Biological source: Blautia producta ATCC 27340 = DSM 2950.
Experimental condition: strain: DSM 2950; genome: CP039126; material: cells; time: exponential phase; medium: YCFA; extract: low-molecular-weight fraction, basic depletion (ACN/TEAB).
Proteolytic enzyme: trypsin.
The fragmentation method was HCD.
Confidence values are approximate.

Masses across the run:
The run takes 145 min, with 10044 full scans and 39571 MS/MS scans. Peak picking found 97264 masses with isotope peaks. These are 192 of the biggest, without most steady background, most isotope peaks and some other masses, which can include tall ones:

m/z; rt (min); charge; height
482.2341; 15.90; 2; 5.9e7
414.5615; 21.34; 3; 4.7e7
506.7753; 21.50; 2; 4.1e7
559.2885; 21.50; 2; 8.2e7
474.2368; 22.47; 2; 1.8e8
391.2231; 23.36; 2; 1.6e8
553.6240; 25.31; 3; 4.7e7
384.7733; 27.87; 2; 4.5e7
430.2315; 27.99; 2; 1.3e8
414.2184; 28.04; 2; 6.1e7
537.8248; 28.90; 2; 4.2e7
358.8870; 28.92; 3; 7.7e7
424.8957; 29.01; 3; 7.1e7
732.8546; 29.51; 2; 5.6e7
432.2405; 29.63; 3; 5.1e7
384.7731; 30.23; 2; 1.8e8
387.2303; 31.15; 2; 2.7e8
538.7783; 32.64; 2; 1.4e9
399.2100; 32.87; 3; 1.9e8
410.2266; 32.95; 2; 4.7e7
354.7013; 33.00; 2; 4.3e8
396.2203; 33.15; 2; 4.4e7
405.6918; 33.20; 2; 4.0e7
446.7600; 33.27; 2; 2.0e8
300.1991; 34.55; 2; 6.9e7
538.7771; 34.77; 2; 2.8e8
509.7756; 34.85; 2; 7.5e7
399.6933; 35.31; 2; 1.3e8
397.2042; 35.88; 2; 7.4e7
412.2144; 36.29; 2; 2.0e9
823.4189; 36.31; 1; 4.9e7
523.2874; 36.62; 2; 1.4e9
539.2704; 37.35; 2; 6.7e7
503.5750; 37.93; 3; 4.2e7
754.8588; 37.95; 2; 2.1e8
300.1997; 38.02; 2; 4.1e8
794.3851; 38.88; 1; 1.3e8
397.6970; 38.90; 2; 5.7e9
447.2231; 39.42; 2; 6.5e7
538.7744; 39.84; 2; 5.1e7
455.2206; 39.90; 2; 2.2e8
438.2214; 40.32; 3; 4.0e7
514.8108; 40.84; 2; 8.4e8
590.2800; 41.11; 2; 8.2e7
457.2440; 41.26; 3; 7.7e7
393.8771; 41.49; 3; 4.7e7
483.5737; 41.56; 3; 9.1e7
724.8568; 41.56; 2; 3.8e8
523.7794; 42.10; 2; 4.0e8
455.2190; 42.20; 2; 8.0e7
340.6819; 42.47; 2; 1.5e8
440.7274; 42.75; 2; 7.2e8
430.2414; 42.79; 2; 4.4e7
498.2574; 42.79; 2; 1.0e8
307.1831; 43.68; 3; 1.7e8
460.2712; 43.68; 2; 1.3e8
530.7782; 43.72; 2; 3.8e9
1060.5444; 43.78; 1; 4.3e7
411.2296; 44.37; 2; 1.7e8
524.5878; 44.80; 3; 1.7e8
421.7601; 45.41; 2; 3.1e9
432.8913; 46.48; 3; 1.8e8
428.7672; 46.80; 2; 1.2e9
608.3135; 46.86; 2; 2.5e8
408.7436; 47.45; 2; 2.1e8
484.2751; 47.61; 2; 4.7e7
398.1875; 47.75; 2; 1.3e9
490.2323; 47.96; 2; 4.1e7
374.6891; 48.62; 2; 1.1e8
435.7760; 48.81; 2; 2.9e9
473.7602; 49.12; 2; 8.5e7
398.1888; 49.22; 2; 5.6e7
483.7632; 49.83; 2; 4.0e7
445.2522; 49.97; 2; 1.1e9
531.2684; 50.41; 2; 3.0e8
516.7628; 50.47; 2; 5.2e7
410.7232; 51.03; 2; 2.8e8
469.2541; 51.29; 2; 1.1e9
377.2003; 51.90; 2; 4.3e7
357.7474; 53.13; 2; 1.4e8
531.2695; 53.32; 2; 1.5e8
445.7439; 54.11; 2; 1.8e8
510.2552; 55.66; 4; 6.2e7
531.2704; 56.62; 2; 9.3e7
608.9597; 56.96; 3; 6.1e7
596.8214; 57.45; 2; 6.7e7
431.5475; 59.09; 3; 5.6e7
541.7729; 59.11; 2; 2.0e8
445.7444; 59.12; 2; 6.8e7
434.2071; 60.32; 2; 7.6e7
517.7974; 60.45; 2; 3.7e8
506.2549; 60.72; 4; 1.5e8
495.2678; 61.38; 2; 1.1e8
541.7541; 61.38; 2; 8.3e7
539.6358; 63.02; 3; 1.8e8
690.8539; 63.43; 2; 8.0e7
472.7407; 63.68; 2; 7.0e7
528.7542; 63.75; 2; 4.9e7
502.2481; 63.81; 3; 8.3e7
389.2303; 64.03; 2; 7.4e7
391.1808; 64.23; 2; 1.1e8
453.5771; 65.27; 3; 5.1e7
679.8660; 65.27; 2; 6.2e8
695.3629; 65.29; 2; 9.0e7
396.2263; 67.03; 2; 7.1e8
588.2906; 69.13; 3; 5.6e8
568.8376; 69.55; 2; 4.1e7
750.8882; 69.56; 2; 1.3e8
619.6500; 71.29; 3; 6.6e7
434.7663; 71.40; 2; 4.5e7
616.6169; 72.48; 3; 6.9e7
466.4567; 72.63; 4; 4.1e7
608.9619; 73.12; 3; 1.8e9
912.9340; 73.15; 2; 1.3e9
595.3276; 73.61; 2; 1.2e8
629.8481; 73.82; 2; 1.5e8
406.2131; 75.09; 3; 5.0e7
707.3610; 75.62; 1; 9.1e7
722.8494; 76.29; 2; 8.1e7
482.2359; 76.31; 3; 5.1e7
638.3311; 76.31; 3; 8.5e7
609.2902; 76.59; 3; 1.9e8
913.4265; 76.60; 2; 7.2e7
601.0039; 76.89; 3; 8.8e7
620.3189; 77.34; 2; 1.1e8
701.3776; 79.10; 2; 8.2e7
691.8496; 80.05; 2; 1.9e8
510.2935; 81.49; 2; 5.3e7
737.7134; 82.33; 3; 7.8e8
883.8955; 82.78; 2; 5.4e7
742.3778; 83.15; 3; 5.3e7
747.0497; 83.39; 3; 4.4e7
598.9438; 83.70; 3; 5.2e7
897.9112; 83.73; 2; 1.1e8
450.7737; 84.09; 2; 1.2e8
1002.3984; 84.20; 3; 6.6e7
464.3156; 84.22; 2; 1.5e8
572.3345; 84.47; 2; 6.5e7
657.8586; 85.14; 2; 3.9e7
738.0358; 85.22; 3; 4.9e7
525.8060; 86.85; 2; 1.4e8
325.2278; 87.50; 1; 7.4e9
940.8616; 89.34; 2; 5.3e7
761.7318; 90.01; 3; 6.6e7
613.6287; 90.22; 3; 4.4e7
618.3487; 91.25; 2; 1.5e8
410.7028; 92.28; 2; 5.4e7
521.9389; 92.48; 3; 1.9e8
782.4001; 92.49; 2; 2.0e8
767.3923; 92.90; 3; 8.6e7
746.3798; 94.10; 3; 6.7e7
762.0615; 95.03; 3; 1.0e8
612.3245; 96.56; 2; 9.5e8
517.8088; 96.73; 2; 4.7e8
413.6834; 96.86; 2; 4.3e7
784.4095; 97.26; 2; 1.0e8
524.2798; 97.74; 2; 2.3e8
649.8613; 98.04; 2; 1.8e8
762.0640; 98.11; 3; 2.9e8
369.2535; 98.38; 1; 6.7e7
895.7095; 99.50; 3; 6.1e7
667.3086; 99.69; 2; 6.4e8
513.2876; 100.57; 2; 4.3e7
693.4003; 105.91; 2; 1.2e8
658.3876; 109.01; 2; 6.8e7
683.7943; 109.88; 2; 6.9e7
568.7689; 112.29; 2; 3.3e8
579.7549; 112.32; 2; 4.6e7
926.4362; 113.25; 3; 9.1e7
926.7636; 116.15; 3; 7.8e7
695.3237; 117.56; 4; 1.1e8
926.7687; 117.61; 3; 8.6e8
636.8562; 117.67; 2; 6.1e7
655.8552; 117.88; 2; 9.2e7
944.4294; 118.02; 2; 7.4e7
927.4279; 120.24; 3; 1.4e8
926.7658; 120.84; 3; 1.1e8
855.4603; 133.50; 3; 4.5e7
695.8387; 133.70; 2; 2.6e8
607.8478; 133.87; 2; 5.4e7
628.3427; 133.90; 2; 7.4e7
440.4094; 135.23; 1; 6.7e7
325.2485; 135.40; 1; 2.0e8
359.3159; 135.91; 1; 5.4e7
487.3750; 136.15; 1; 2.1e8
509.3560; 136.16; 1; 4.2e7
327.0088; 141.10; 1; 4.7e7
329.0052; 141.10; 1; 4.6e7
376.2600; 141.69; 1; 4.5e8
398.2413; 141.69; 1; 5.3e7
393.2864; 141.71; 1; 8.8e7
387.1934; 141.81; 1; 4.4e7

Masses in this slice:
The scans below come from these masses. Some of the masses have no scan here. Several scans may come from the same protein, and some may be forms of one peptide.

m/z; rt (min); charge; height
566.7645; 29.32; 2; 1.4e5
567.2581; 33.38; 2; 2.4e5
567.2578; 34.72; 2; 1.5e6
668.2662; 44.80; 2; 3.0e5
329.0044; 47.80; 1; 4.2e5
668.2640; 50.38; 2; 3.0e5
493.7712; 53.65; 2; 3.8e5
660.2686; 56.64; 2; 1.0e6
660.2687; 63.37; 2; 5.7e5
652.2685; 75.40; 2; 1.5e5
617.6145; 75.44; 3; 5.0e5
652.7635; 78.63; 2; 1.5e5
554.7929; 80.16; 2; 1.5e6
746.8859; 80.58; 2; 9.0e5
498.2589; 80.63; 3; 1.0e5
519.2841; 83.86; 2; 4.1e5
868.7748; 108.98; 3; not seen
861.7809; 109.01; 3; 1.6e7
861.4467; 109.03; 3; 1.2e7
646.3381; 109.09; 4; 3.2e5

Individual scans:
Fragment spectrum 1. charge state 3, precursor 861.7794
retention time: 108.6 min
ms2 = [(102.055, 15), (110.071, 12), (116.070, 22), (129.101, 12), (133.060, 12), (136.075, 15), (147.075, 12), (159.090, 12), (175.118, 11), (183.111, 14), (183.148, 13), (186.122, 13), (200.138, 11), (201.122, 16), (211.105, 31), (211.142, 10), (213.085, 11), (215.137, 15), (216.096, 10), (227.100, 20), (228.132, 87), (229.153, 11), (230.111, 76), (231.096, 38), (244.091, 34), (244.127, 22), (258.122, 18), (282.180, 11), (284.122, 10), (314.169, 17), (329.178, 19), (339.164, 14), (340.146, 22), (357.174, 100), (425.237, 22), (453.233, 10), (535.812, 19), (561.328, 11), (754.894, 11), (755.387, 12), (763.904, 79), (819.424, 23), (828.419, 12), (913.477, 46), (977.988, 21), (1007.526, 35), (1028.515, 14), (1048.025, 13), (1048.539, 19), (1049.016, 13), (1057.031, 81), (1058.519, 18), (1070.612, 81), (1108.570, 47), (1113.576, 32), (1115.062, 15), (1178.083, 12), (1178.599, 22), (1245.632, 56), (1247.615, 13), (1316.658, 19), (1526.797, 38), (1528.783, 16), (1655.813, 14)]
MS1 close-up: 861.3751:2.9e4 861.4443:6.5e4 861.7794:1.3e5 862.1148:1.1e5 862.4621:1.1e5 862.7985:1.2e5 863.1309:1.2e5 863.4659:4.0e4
Assigned peaks: y1 = 175.118; y8 = 1007.526; y9 = 1108.570; y10 = 1245.632; y11 = 1316.658; y13 = 1526.797; y13(2+) = 763.904; y14(2+) = 828.419; y16(2+) = 913.477; y17(2+) = 977.988; y18(2+) = 1028.515; y19(2+) = 1057.031; y20(2+) = 1113.576; y21(2+) = 1178.083; b2 = 228.132; b3 = 357.174; y13-H2O(2+) = 754.894; y13-NH3(2+) = 755.387; y14-H2O(2+) = 819.424; y19-H2O(2+) = 1048.025; b2-NH3 = 211.105; b3-H2O = 339.164; b3-NH3 = 340.146; b4-NH3 = 453.233; a2 = 200.138; a3 = 329.178; int(PL-CO) = 183.148; int(PL) = 211.142; int(TE-H2O) = 213.085; int(NE-CO) = 216.096; int(EP) = 227.100; int(TE) = 231.096; int(NE) = 244.091; int(PLA) = 282.180; E immonium = 102.055; H immonium = 110.071
Best candidate: LNELGTEGIEPLAHTFPVENVFR via the M+1 peak
Confidence: very high

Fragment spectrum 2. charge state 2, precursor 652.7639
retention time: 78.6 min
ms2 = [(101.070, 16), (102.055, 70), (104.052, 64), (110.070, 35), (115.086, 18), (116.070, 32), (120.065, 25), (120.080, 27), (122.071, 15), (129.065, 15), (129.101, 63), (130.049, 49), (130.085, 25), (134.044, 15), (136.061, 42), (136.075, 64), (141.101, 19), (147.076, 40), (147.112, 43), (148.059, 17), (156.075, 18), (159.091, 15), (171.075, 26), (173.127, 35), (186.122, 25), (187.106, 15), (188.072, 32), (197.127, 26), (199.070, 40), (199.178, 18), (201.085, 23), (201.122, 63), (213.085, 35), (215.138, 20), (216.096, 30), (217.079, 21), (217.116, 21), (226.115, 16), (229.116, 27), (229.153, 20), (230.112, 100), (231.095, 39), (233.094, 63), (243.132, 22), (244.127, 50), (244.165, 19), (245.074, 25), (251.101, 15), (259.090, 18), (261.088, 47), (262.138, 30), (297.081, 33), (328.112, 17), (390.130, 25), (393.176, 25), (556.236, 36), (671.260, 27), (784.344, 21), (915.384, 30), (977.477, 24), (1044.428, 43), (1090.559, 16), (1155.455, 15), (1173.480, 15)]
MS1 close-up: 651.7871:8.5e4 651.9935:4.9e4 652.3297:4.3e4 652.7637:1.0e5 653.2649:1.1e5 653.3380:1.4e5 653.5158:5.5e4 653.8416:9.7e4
Assigned peaks: y1 = 147.112; y2 = 262.138; y3 = 393.176; y4 = 556.236; y5 = 671.260; y6 = 784.344; y7 = 915.384; y8 = 1044.428; y9 = 1173.480; b2 = 261.088; b3 = 390.130; y1-H2O = 129.101; y1-NH3 = 130.085; y2-H2O = 244.127; y9-H2O = 1155.455; a2 = 233.094; E immonium = 102.055; M immonium = 104.052; Y immonium = 136.075
Best candidate: MQ[+0.9840]EMLDYMDK
Confidence: very high

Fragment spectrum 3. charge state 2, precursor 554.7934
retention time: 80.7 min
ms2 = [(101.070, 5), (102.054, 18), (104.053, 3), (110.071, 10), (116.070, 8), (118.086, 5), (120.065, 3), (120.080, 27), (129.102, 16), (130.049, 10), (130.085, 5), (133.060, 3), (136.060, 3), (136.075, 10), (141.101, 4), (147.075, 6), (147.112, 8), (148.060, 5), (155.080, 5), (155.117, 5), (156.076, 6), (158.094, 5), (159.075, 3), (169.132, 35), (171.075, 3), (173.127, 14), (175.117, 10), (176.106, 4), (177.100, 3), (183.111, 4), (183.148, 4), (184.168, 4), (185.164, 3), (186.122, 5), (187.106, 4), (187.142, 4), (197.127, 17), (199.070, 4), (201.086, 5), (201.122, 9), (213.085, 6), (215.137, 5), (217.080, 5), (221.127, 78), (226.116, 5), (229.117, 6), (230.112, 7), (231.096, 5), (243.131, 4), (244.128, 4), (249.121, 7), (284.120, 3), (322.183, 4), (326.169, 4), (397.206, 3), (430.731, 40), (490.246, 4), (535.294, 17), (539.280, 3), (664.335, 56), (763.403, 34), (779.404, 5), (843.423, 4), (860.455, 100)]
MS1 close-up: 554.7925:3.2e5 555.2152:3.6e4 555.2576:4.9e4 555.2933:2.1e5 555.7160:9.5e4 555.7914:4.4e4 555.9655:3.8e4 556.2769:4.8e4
Assigned peaks: y1 = 175.117; y2 = 322.183; y4 = 535.294; y5 = 664.335; y6 = 763.403; y7 = 860.455; y7(2+) = 430.731; b2 = 249.121; y7-NH3 = 843.423; a2 = 221.127; int(PV-CO) = 169.132; int(PV) = 197.127; int(VE-CO) = 201.122; int(VE) = 229.117; int(PVE) = 326.169; int(PVENV) = 539.280; E immonium = 102.054; F immonium = 120.080
Best candidate: TFPVENVFR
Confidence: very high

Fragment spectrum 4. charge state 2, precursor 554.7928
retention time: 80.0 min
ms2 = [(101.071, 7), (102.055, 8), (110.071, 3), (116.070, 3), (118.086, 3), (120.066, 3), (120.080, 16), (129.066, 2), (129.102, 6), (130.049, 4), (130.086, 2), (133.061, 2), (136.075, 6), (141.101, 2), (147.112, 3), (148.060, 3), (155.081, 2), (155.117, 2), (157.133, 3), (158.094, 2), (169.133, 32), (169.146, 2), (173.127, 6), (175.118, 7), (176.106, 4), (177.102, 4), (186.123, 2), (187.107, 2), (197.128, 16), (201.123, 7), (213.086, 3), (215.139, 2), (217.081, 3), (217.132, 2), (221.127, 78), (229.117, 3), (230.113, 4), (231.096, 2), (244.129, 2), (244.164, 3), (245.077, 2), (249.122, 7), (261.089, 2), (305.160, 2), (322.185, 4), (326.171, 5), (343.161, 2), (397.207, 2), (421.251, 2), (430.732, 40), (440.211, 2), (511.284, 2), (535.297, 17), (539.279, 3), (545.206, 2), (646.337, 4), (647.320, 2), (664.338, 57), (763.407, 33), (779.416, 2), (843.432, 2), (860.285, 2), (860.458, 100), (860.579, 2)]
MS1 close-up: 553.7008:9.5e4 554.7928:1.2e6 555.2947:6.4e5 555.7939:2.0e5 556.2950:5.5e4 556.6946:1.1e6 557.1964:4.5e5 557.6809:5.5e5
Same precursor as scan 3. Shared peaks include that scan's b2, y1, y2, y4, y5, y6, y7 and y7(2+).
Assigned peaks: y1 = 175.118; y2 = 322.185; y3 = 421.251; y4 = 535.297; y5 = 664.338; y6 = 763.407; y7 = 860.458; y7(2+) = 430.732; b2 = 249.122; y2-NH3 = 305.160; y7-NH3 = 843.432; a2 = 221.127; int(PV-CO) = 169.133; int(PV) = 197.128; int(VE-CO) = 201.123; int(VE) = 229.117; int(PVE) = 326.171; int(VEN) = 343.161; int(PVEN) = 440.211; int(PVENV) = 539.279; E immonium = 102.055; F immonium = 120.080
Best candidate: TFPVENVFR
Confidence: very high

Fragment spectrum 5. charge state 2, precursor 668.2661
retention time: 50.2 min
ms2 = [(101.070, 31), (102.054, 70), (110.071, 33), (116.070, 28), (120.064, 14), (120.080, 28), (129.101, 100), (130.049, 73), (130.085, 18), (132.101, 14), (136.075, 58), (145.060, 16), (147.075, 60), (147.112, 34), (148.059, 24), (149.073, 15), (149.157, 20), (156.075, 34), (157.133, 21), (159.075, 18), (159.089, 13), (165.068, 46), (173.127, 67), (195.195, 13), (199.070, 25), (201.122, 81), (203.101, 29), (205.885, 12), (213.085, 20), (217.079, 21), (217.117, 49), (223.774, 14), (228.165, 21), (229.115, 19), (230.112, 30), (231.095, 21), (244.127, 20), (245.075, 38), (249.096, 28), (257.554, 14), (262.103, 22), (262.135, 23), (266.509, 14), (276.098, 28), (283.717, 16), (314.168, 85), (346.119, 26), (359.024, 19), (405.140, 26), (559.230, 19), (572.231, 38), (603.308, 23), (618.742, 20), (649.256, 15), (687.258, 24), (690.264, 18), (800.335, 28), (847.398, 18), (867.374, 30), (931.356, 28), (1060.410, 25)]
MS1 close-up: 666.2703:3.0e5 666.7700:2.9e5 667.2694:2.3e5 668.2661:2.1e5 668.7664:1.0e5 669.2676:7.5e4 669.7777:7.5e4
Assigned peaks: y1 = 147.112; y2 = 262.135; y4 = 572.231; y5 = 687.258; y6 = 800.335; y8 = 1060.410; b2 = 276.098; b3 = 405.140; b5 = 649.256; y1-H2O = 129.101; y1-NH3 = 130.085; y2-H2O = 244.127; Q immonium = 101.070; E immonium = 102.054; Y immonium = 136.075
Best candidate: M[+15.9949]QEMLDYM[+15.9949]DK
Confidence: very high

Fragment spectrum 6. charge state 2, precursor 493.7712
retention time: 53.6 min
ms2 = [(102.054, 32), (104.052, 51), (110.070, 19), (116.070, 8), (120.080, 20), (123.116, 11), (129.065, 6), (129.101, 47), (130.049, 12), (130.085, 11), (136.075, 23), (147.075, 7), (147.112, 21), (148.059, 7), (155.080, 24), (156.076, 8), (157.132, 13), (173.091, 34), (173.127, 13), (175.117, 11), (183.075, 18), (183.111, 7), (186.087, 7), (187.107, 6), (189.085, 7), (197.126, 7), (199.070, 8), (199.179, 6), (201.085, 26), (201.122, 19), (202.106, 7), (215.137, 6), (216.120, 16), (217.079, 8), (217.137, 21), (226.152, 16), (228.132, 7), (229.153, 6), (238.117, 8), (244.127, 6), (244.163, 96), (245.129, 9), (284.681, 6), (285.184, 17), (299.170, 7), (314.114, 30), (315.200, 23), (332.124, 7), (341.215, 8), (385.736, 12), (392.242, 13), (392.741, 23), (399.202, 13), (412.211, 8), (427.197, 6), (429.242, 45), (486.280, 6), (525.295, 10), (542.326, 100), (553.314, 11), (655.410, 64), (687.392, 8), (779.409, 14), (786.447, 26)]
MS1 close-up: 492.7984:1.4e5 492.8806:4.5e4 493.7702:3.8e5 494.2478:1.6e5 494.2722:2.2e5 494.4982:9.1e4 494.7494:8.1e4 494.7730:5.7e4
Assigned peaks: y1 = 147.112; y2 = 244.163; y3 = 315.200; y4 = 429.242; y5 = 542.326; y6 = 655.410; y7 = 786.447; b2 = 201.085; b3 = 332.124; y1-H2O = 129.101; y1-NH3 = 130.085; y2-H2O = 226.152; y4-NH3 = 412.211; y5-NH3 = 525.295; b2-H2O = 183.075; b3-H2O = 314.114; b4-H2O = 427.197; a1 = 102.054; a2 = 173.091; int(NA) = 186.087; int(ML-CO) = 217.137; int(LN) = 228.132; int(ML) = 245.129; int(LNA) = 299.170; int(LLN) = 341.215; M immonium = 104.052
Best candidate: EAMLLNAPK
Confidence: very high

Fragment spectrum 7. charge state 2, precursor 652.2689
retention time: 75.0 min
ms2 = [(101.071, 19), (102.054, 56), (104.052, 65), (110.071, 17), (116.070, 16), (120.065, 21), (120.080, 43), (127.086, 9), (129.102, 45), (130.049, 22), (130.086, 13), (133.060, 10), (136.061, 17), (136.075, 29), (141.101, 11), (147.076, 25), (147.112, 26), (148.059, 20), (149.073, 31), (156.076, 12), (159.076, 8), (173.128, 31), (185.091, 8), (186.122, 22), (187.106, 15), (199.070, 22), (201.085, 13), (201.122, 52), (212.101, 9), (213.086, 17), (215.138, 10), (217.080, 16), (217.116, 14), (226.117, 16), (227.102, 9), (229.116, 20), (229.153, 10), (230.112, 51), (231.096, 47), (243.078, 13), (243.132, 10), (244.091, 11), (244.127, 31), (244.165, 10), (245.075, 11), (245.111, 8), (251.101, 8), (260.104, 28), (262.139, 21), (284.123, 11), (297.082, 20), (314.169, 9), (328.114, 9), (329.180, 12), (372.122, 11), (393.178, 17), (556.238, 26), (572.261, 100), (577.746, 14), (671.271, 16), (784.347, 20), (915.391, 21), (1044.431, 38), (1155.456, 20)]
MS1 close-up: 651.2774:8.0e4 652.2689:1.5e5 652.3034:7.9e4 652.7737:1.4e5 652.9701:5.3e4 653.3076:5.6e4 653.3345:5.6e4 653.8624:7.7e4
Compared with scan 2, this peptide measures about 0.99 Da lighter. Recurring here: scan 2's y1, y2, y3, y4, y5, y6, y7 and y8. Moved by the same mass: that scan's b2 to 260.104.
Assigned peaks: y1 = 147.112; y2 = 262.139; y3 = 393.178; y4 = 556.238; y5 = 671.271; y6 = 784.347; y7 = 915.391; y8 = 1044.431; b2 = 260.104; y1-H2O = 129.102; y1-NH3 = 130.086; y2-H2O = 244.127; y2-NH3 = 245.111; y9-NH3 = 1155.456; y9-H2O(2+) = 577.746; b2-NH3 = 243.078; b3-NH3 = 372.122; Q immonium = 101.071; E immonium = 102.054; M immonium = 104.052; Y immonium = 136.075
Best candidate: MQEMLDYMDK
Confidence: very high

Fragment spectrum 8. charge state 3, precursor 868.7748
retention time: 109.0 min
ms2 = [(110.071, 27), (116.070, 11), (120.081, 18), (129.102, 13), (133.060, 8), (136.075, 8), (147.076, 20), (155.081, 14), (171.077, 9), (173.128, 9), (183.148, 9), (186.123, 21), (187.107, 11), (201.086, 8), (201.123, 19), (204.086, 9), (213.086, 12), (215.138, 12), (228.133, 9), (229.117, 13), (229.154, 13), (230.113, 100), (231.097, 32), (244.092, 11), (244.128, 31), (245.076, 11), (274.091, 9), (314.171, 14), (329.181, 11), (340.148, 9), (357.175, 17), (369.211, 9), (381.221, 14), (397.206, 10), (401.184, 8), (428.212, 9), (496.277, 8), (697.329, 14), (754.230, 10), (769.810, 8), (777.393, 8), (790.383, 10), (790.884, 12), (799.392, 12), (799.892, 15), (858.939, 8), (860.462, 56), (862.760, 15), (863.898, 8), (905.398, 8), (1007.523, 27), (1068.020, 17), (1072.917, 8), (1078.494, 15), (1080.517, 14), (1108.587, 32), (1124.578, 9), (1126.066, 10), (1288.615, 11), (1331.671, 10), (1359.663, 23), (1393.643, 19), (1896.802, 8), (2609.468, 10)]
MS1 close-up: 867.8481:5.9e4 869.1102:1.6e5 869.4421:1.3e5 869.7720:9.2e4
Assigned peaks: y7 = 860.462; y8 = 1007.523; y9 = 1108.587; y19(2+) = 1068.020; y20(2+) = 1124.578; b2 = 228.133; b3 = 357.175; b10 = 1078.494; b12 = 1288.615; b13 = 1359.663; b15(2+) = 799.392; b3-NH3 = 340.148; b15-H2O(2+) = 790.383; b15-NH3(2+) = 790.884; a3 = 329.181; a13 = 1331.671; parent-H2O(3+) = 862.760; int(GIEP) = 397.206; H immonium = 110.071; F immonium = 120.081; b15(2+) 13C = 799.892
Best candidate: LNELGTEGIEPLAHTFPVENVFR, carrying a sodium ion in place of a proton (+21.982 Da) at an undetermined site
Confidence: low

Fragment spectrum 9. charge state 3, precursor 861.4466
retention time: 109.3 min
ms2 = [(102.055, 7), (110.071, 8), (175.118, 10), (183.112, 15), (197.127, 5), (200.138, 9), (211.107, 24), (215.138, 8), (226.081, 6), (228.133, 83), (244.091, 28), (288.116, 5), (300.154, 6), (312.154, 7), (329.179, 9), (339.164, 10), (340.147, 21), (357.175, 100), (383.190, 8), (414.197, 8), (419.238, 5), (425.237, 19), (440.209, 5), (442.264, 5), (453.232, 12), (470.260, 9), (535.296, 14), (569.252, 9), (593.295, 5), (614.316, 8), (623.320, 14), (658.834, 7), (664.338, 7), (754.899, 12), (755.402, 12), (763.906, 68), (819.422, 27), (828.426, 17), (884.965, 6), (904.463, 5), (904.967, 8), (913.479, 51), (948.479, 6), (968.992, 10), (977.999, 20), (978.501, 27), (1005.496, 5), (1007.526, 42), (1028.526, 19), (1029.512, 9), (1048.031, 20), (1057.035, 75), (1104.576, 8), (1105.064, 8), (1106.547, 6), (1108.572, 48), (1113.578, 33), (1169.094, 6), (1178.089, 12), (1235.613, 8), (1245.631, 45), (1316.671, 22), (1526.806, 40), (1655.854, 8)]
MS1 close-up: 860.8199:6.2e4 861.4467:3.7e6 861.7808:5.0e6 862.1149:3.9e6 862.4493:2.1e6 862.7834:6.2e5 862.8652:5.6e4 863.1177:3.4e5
Relative to scan 3, this peptide measures about 1473.75 Da heavier. Recurring here: that scan's y1, y4 and y5.
Assigned peaks: y1 = 175.118; y4 = 535.296; y5 = 664.338; y8 = 1007.526; y9 = 1108.572; y10 = 1245.631; y10(2+) = 623.320; y11 = 1316.671; y11(2+) = 658.834; y13 = 1526.806; y13(2+) = 763.906; y14 = 1655.854; y14(2+) = 828.426; y15(2+) = 884.965; y16(2+) = 913.479; y17(2+) = 977.999; y18(2+) = 1028.526; y19(2+) = 1057.035; y20(2+) = 1113.578; y21(2+) = 1178.089; b2 = 228.133; b3 = 357.175; b4 = 470.260; y10-H2O(2+) = 614.316; y13-H2O(2+) = 754.899; y14-H2O(2+) = 819.422; y16-NH3(2+) = 904.967; y17-H2O(2+) = 968.992; y19-H2O(2+) = 1048.031; y20-H2O(2+) = 1104.576; y20-NH3(2+) = 1105.064; y21-H2O(2+) = 1169.094; b2-NH3 = 211.107; b3-H2O = 339.164; b3-NH3 = 340.147; b4-NH3 = 453.232; a2 = 200.138; a3 = 329.179; a4 = 442.264; int(PV) = 197.127; int(NE-H2O) = 226.081; int(NE) = 244.091; int(GTE) = 288.116; int(ELG) = 300.154; int(NELG) = 414.197; int(PLAH) = 419.238; int(PVEN) = 440.209; E immonium = 102.055; H immonium = 110.071; y13-H2O(2+) 13C = 755.402; y17(2+) 13C = 978.501
Best candidate: LNELGTEGIEPLAHTFPVENVFR
Confidence: very high

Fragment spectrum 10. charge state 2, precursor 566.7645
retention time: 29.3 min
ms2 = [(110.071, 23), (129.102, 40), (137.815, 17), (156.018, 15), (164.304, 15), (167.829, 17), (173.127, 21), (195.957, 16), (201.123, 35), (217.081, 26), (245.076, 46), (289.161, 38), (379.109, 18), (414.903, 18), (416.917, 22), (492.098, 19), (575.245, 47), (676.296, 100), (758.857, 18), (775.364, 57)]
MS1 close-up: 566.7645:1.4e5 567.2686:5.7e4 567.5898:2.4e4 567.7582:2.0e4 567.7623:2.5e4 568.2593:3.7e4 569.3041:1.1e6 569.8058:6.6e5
Assigned peaks: y2 = 289.161; y5 = 575.245; y6 = 676.296; y7 = 775.364; b2 = 245.076; a2 = 217.081; int(VT-CO) = 173.127; int(VT) = 201.123
Best candidate: EDIVTNGDNR
Confidence: high

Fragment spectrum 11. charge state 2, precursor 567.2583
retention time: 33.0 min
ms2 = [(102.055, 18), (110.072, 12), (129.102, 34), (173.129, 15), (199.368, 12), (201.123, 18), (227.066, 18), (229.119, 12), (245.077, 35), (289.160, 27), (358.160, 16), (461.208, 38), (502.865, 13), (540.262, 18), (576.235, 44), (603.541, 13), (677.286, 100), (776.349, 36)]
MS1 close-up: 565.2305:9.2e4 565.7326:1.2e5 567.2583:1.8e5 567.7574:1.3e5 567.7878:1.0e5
Against scan 10, this peptide measures about 0.99 Da heavier. Recurring here: that scan's b2 and y2. Moved by the same mass: scan 10's y5 to 576.235, y6 to 677.286, y7 to 776.349.
Assigned peaks: y2 = 289.160; y4 = 461.208; y5 = 576.235; y6 = 677.286; y7 = 776.349; b2 = 245.077; b3 = 358.160; b2-H2O = 227.066; b5-H2O = 540.262; a1 = 102.055; int(VT-CO) = 173.129; int(VT) = 201.123; int(DI) = 229.119
Best candidate: EDIVTN[+0.9840]GDNR
Confidence: very high

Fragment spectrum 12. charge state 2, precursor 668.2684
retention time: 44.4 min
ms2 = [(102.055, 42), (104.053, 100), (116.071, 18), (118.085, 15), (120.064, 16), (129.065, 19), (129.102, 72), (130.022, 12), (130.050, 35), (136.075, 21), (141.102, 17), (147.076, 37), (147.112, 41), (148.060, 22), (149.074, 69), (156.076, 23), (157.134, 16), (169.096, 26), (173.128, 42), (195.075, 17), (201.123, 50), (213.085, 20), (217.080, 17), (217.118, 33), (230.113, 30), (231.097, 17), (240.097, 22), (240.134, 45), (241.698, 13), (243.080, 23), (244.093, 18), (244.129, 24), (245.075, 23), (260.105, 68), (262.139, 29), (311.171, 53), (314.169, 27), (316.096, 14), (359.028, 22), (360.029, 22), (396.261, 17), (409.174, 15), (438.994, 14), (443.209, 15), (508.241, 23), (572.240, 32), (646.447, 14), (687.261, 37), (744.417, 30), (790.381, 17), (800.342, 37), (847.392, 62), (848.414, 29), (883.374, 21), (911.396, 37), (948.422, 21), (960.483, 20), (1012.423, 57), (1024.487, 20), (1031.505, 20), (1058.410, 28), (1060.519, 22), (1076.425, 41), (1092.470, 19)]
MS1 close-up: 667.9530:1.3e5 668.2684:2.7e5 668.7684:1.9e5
Same precursor as scan 5, but 6 min earlier. A modification may sit on another residue here, which would move the fragments between the two sites. The peaks in common include scan 5's y1, y2, y4, y5 and y6.
Assigned peaks: y1 = 147.112; y2 = 262.139; y3 = 409.174; y4 = 572.240; y5 = 687.261; y6 = 800.342; y8 = 1076.425; b2 = 260.105; y1-H2O = 129.102; y2-H2O = 244.129; y4-CH4SO = 508.241; y8-CH4SO = 1012.423; y8-H2O = 1058.410; b2-NH3 = 243.080; E immonium = 102.055; M immonium = 104.053; Y immonium = 136.075
Best candidate: MQEM[+15.9949]LDYM[+15.9949]DK
Confidence: very high

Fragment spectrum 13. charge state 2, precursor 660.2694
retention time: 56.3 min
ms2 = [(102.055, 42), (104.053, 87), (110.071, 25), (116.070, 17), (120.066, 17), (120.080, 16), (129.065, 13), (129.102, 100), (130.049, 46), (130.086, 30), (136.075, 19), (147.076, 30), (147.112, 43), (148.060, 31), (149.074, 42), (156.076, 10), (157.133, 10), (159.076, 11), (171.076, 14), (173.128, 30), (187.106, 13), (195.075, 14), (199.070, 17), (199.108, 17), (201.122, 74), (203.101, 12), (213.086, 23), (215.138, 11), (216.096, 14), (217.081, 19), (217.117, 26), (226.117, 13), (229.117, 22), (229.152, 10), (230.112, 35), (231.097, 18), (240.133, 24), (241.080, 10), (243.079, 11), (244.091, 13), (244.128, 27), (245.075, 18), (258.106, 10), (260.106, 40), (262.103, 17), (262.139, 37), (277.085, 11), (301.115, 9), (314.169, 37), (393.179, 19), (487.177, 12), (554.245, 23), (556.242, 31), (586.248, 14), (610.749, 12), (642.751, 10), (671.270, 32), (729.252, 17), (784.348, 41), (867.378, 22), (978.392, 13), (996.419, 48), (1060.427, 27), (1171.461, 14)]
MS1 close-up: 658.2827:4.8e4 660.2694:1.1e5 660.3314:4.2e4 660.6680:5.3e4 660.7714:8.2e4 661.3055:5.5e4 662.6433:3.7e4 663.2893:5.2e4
Against scan 5, this peptide measures about 15.99 Da lighter. Recurring here: that scan's y1, y2 and y8. Moved by the same mass: scan 5's b2 to 260.106, y4 to 556.242, y5 to 671.270, y6 to 784.348.
Assigned peaks: y1 = 147.112; y2 = 262.139; y3 = 393.179; y4 = 556.242; y5 = 671.270; y6 = 784.348; y8 = 1060.427; b2 = 260.106; y1-H2O = 129.102; y1-NH3 = 130.086; y2-H2O = 244.128; y9-NH3 = 1171.461; b2-NH3 = 243.079; E immonium = 102.055; M immonium = 104.053; Y immonium = 136.075
Best candidate: MQEM[+15.9949]LDYMDK
Confidence: very high

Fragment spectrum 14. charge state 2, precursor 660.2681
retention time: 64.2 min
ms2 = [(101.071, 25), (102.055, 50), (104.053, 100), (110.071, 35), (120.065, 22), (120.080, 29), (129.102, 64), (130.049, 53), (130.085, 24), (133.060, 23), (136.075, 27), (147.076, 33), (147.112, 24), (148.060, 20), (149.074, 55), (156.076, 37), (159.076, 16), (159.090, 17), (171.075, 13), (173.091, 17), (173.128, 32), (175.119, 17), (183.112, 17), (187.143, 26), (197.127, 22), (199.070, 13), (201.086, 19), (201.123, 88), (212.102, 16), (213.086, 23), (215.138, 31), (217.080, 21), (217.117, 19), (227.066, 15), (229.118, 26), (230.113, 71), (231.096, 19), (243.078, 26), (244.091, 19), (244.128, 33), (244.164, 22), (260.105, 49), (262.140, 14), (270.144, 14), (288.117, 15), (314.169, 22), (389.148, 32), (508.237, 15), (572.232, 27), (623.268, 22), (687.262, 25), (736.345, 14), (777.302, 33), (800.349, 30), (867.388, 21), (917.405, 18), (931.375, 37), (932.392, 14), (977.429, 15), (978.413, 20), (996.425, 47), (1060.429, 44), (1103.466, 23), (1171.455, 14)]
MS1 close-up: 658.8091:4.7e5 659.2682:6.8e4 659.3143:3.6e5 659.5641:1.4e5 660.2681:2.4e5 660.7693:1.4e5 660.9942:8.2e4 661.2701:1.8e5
The same precursor as scan 13, but 8 min later. A modification may sit on another residue here, which would move the fragments between the two sites. Shared peaks include scan 13's b2, y1, y2 and y8.
Assigned peaks: y1 = 147.112; y2 = 262.140; y4 = 572.232; y5 = 687.262; y6 = 800.349; y7 = 931.375; y8 = 1060.429; b2 = 260.105; b3 = 389.148; y1-H2O = 129.102; y1-NH3 = 130.085; y2-H2O = 244.128; y4-CH4SO = 508.237; y5-CH4SO = 623.268; y6-CH4SO = 736.345; y7-CH4SO = 867.388; y8-CH4SO = 996.425; y9-NH3 = 1171.455; b2-NH3 = 243.078; Q immonium = 101.071; E immonium = 102.055; M immonium = 104.053; Y immonium = 136.075
Best candidate: MQEMLDYM[+15.9949]DK
Confidence: very high

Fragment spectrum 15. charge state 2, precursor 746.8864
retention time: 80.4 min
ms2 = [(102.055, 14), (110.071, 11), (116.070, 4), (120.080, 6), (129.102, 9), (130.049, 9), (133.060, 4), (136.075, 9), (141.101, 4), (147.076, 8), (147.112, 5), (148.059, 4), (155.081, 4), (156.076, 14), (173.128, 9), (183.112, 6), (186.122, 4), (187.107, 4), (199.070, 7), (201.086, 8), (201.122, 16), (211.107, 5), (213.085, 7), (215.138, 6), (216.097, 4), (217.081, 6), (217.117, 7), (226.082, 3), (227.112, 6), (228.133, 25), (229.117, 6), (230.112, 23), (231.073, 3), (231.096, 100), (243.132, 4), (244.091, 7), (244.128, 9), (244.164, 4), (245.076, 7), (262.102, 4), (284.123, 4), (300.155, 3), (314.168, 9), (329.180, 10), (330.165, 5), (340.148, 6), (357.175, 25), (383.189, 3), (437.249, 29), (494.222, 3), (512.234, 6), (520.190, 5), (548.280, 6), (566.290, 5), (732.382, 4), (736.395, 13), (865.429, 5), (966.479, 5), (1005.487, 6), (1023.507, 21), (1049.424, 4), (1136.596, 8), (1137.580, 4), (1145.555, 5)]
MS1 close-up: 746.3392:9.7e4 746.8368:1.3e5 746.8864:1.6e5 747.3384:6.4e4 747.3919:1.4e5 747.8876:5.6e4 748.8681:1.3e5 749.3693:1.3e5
Compared with scan 9, this peptide measures about 1089.56 Da lighter. Recurring here: that scan's b2 and b3. Shifted by that mass: scan 9's y10 to 156.076 (y1 here), y11 to 227.112 (y2 here), y13 to 437.249 (y4 here), y14 to 566.290 (y5 here).
Assigned peaks: y1 = 156.076; y2 = 227.112; y4 = 437.249; y5 = 566.290; y7 = 736.395; y8 = 865.429; y9 = 966.479; y10 = 1023.507; y11 = 1136.596; b2 = 228.133; b3 = 357.175; y5-H2O = 548.280; y10-H2O = 1005.487; b2-NH3 = 211.107; b3-NH3 = 340.148; a3 = 329.180; int(ELG) = 300.155; E immonium = 102.055; H immonium = 110.071
Best candidate: LNELGTEGIEPLAH
Confidence: very high

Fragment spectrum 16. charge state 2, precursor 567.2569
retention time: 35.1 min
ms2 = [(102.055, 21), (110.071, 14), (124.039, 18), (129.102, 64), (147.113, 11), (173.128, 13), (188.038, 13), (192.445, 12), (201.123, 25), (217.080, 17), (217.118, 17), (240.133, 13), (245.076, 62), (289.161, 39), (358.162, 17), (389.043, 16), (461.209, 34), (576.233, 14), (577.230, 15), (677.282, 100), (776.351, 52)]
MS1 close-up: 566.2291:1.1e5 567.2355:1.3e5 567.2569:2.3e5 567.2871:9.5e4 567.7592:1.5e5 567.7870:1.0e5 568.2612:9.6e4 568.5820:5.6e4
The same precursor as scan 11, but 2 min later. Shared peaks include scan 11's b2, b3, y2, y4, y5, y6 and y7.
Assigned peaks: y2 = 289.161; y4 = 461.209; y5 = 576.233; y6 = 677.282; y7 = 776.351; b2 = 245.076; b3 = 358.162; a1 = 102.055; a2 = 217.080; int(VT-CO) = 173.128; int(VT) = 201.123
Best candidate: EDIVTN[+0.9840]GDNR
Confidence: very high

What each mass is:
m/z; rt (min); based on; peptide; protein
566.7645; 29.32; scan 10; EDIVTNGDNR; gatC
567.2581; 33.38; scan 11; EDIVTN[+0.9840]GDNR; gatC
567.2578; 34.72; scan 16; EDIVTN[+0.9840]GDNR; gatC
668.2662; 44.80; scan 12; MQEM[+15.9949]LDYM[+15.9949]DK; gatC
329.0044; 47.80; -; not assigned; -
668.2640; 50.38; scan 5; M[+15.9949]QEMLDYM[+15.9949]DK; gatC
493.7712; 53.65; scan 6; EAMLLNAPK; gatC
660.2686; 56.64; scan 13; MQEM[+15.9949]LDYMDK; gatC
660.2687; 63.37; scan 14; MQEMLDYM[+15.9949]DK; gatC
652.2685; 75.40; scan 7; MQEMLDYMDK; gatC
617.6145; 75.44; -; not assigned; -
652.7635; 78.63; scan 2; MQ[+0.9840]EMLDYMDK; gatC
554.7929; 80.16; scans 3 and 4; TFPVENVFR; gatC
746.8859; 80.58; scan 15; LNELGTEGIEPLAH; gatC
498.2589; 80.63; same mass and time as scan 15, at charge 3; LNELGTEGIEPLAH; gatC
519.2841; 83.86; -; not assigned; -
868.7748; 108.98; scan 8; LNELGTEGIEPLAHTFPVENVFR plus a sodium ion in place of a proton (+21.982 Da), site not determined (only a guess); gatC, if the peptide is right
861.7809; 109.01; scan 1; LNELGTEGIEPLAHTFPVENVFR via the M+1 peak; gatC
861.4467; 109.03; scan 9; LNELGTEGIEPLAHTFPVENVFR; gatC
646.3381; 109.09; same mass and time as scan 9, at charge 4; LNELGTEGIEPLAHTFPVENVFR; gatC

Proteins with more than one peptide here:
- Scans 1, 2, 3, 4, 5, 6, 7, 9, 10, 11, 12, 13, 14, 15 and 16: 6 peptides of Aspartyl/glutamyl-tRNA(Asn/Gln) amidotransferase subunit C (gatC, A0ABX6J8X1). These scans cover residues 34-85 of its 98 residues. Scan 8 may belong here too.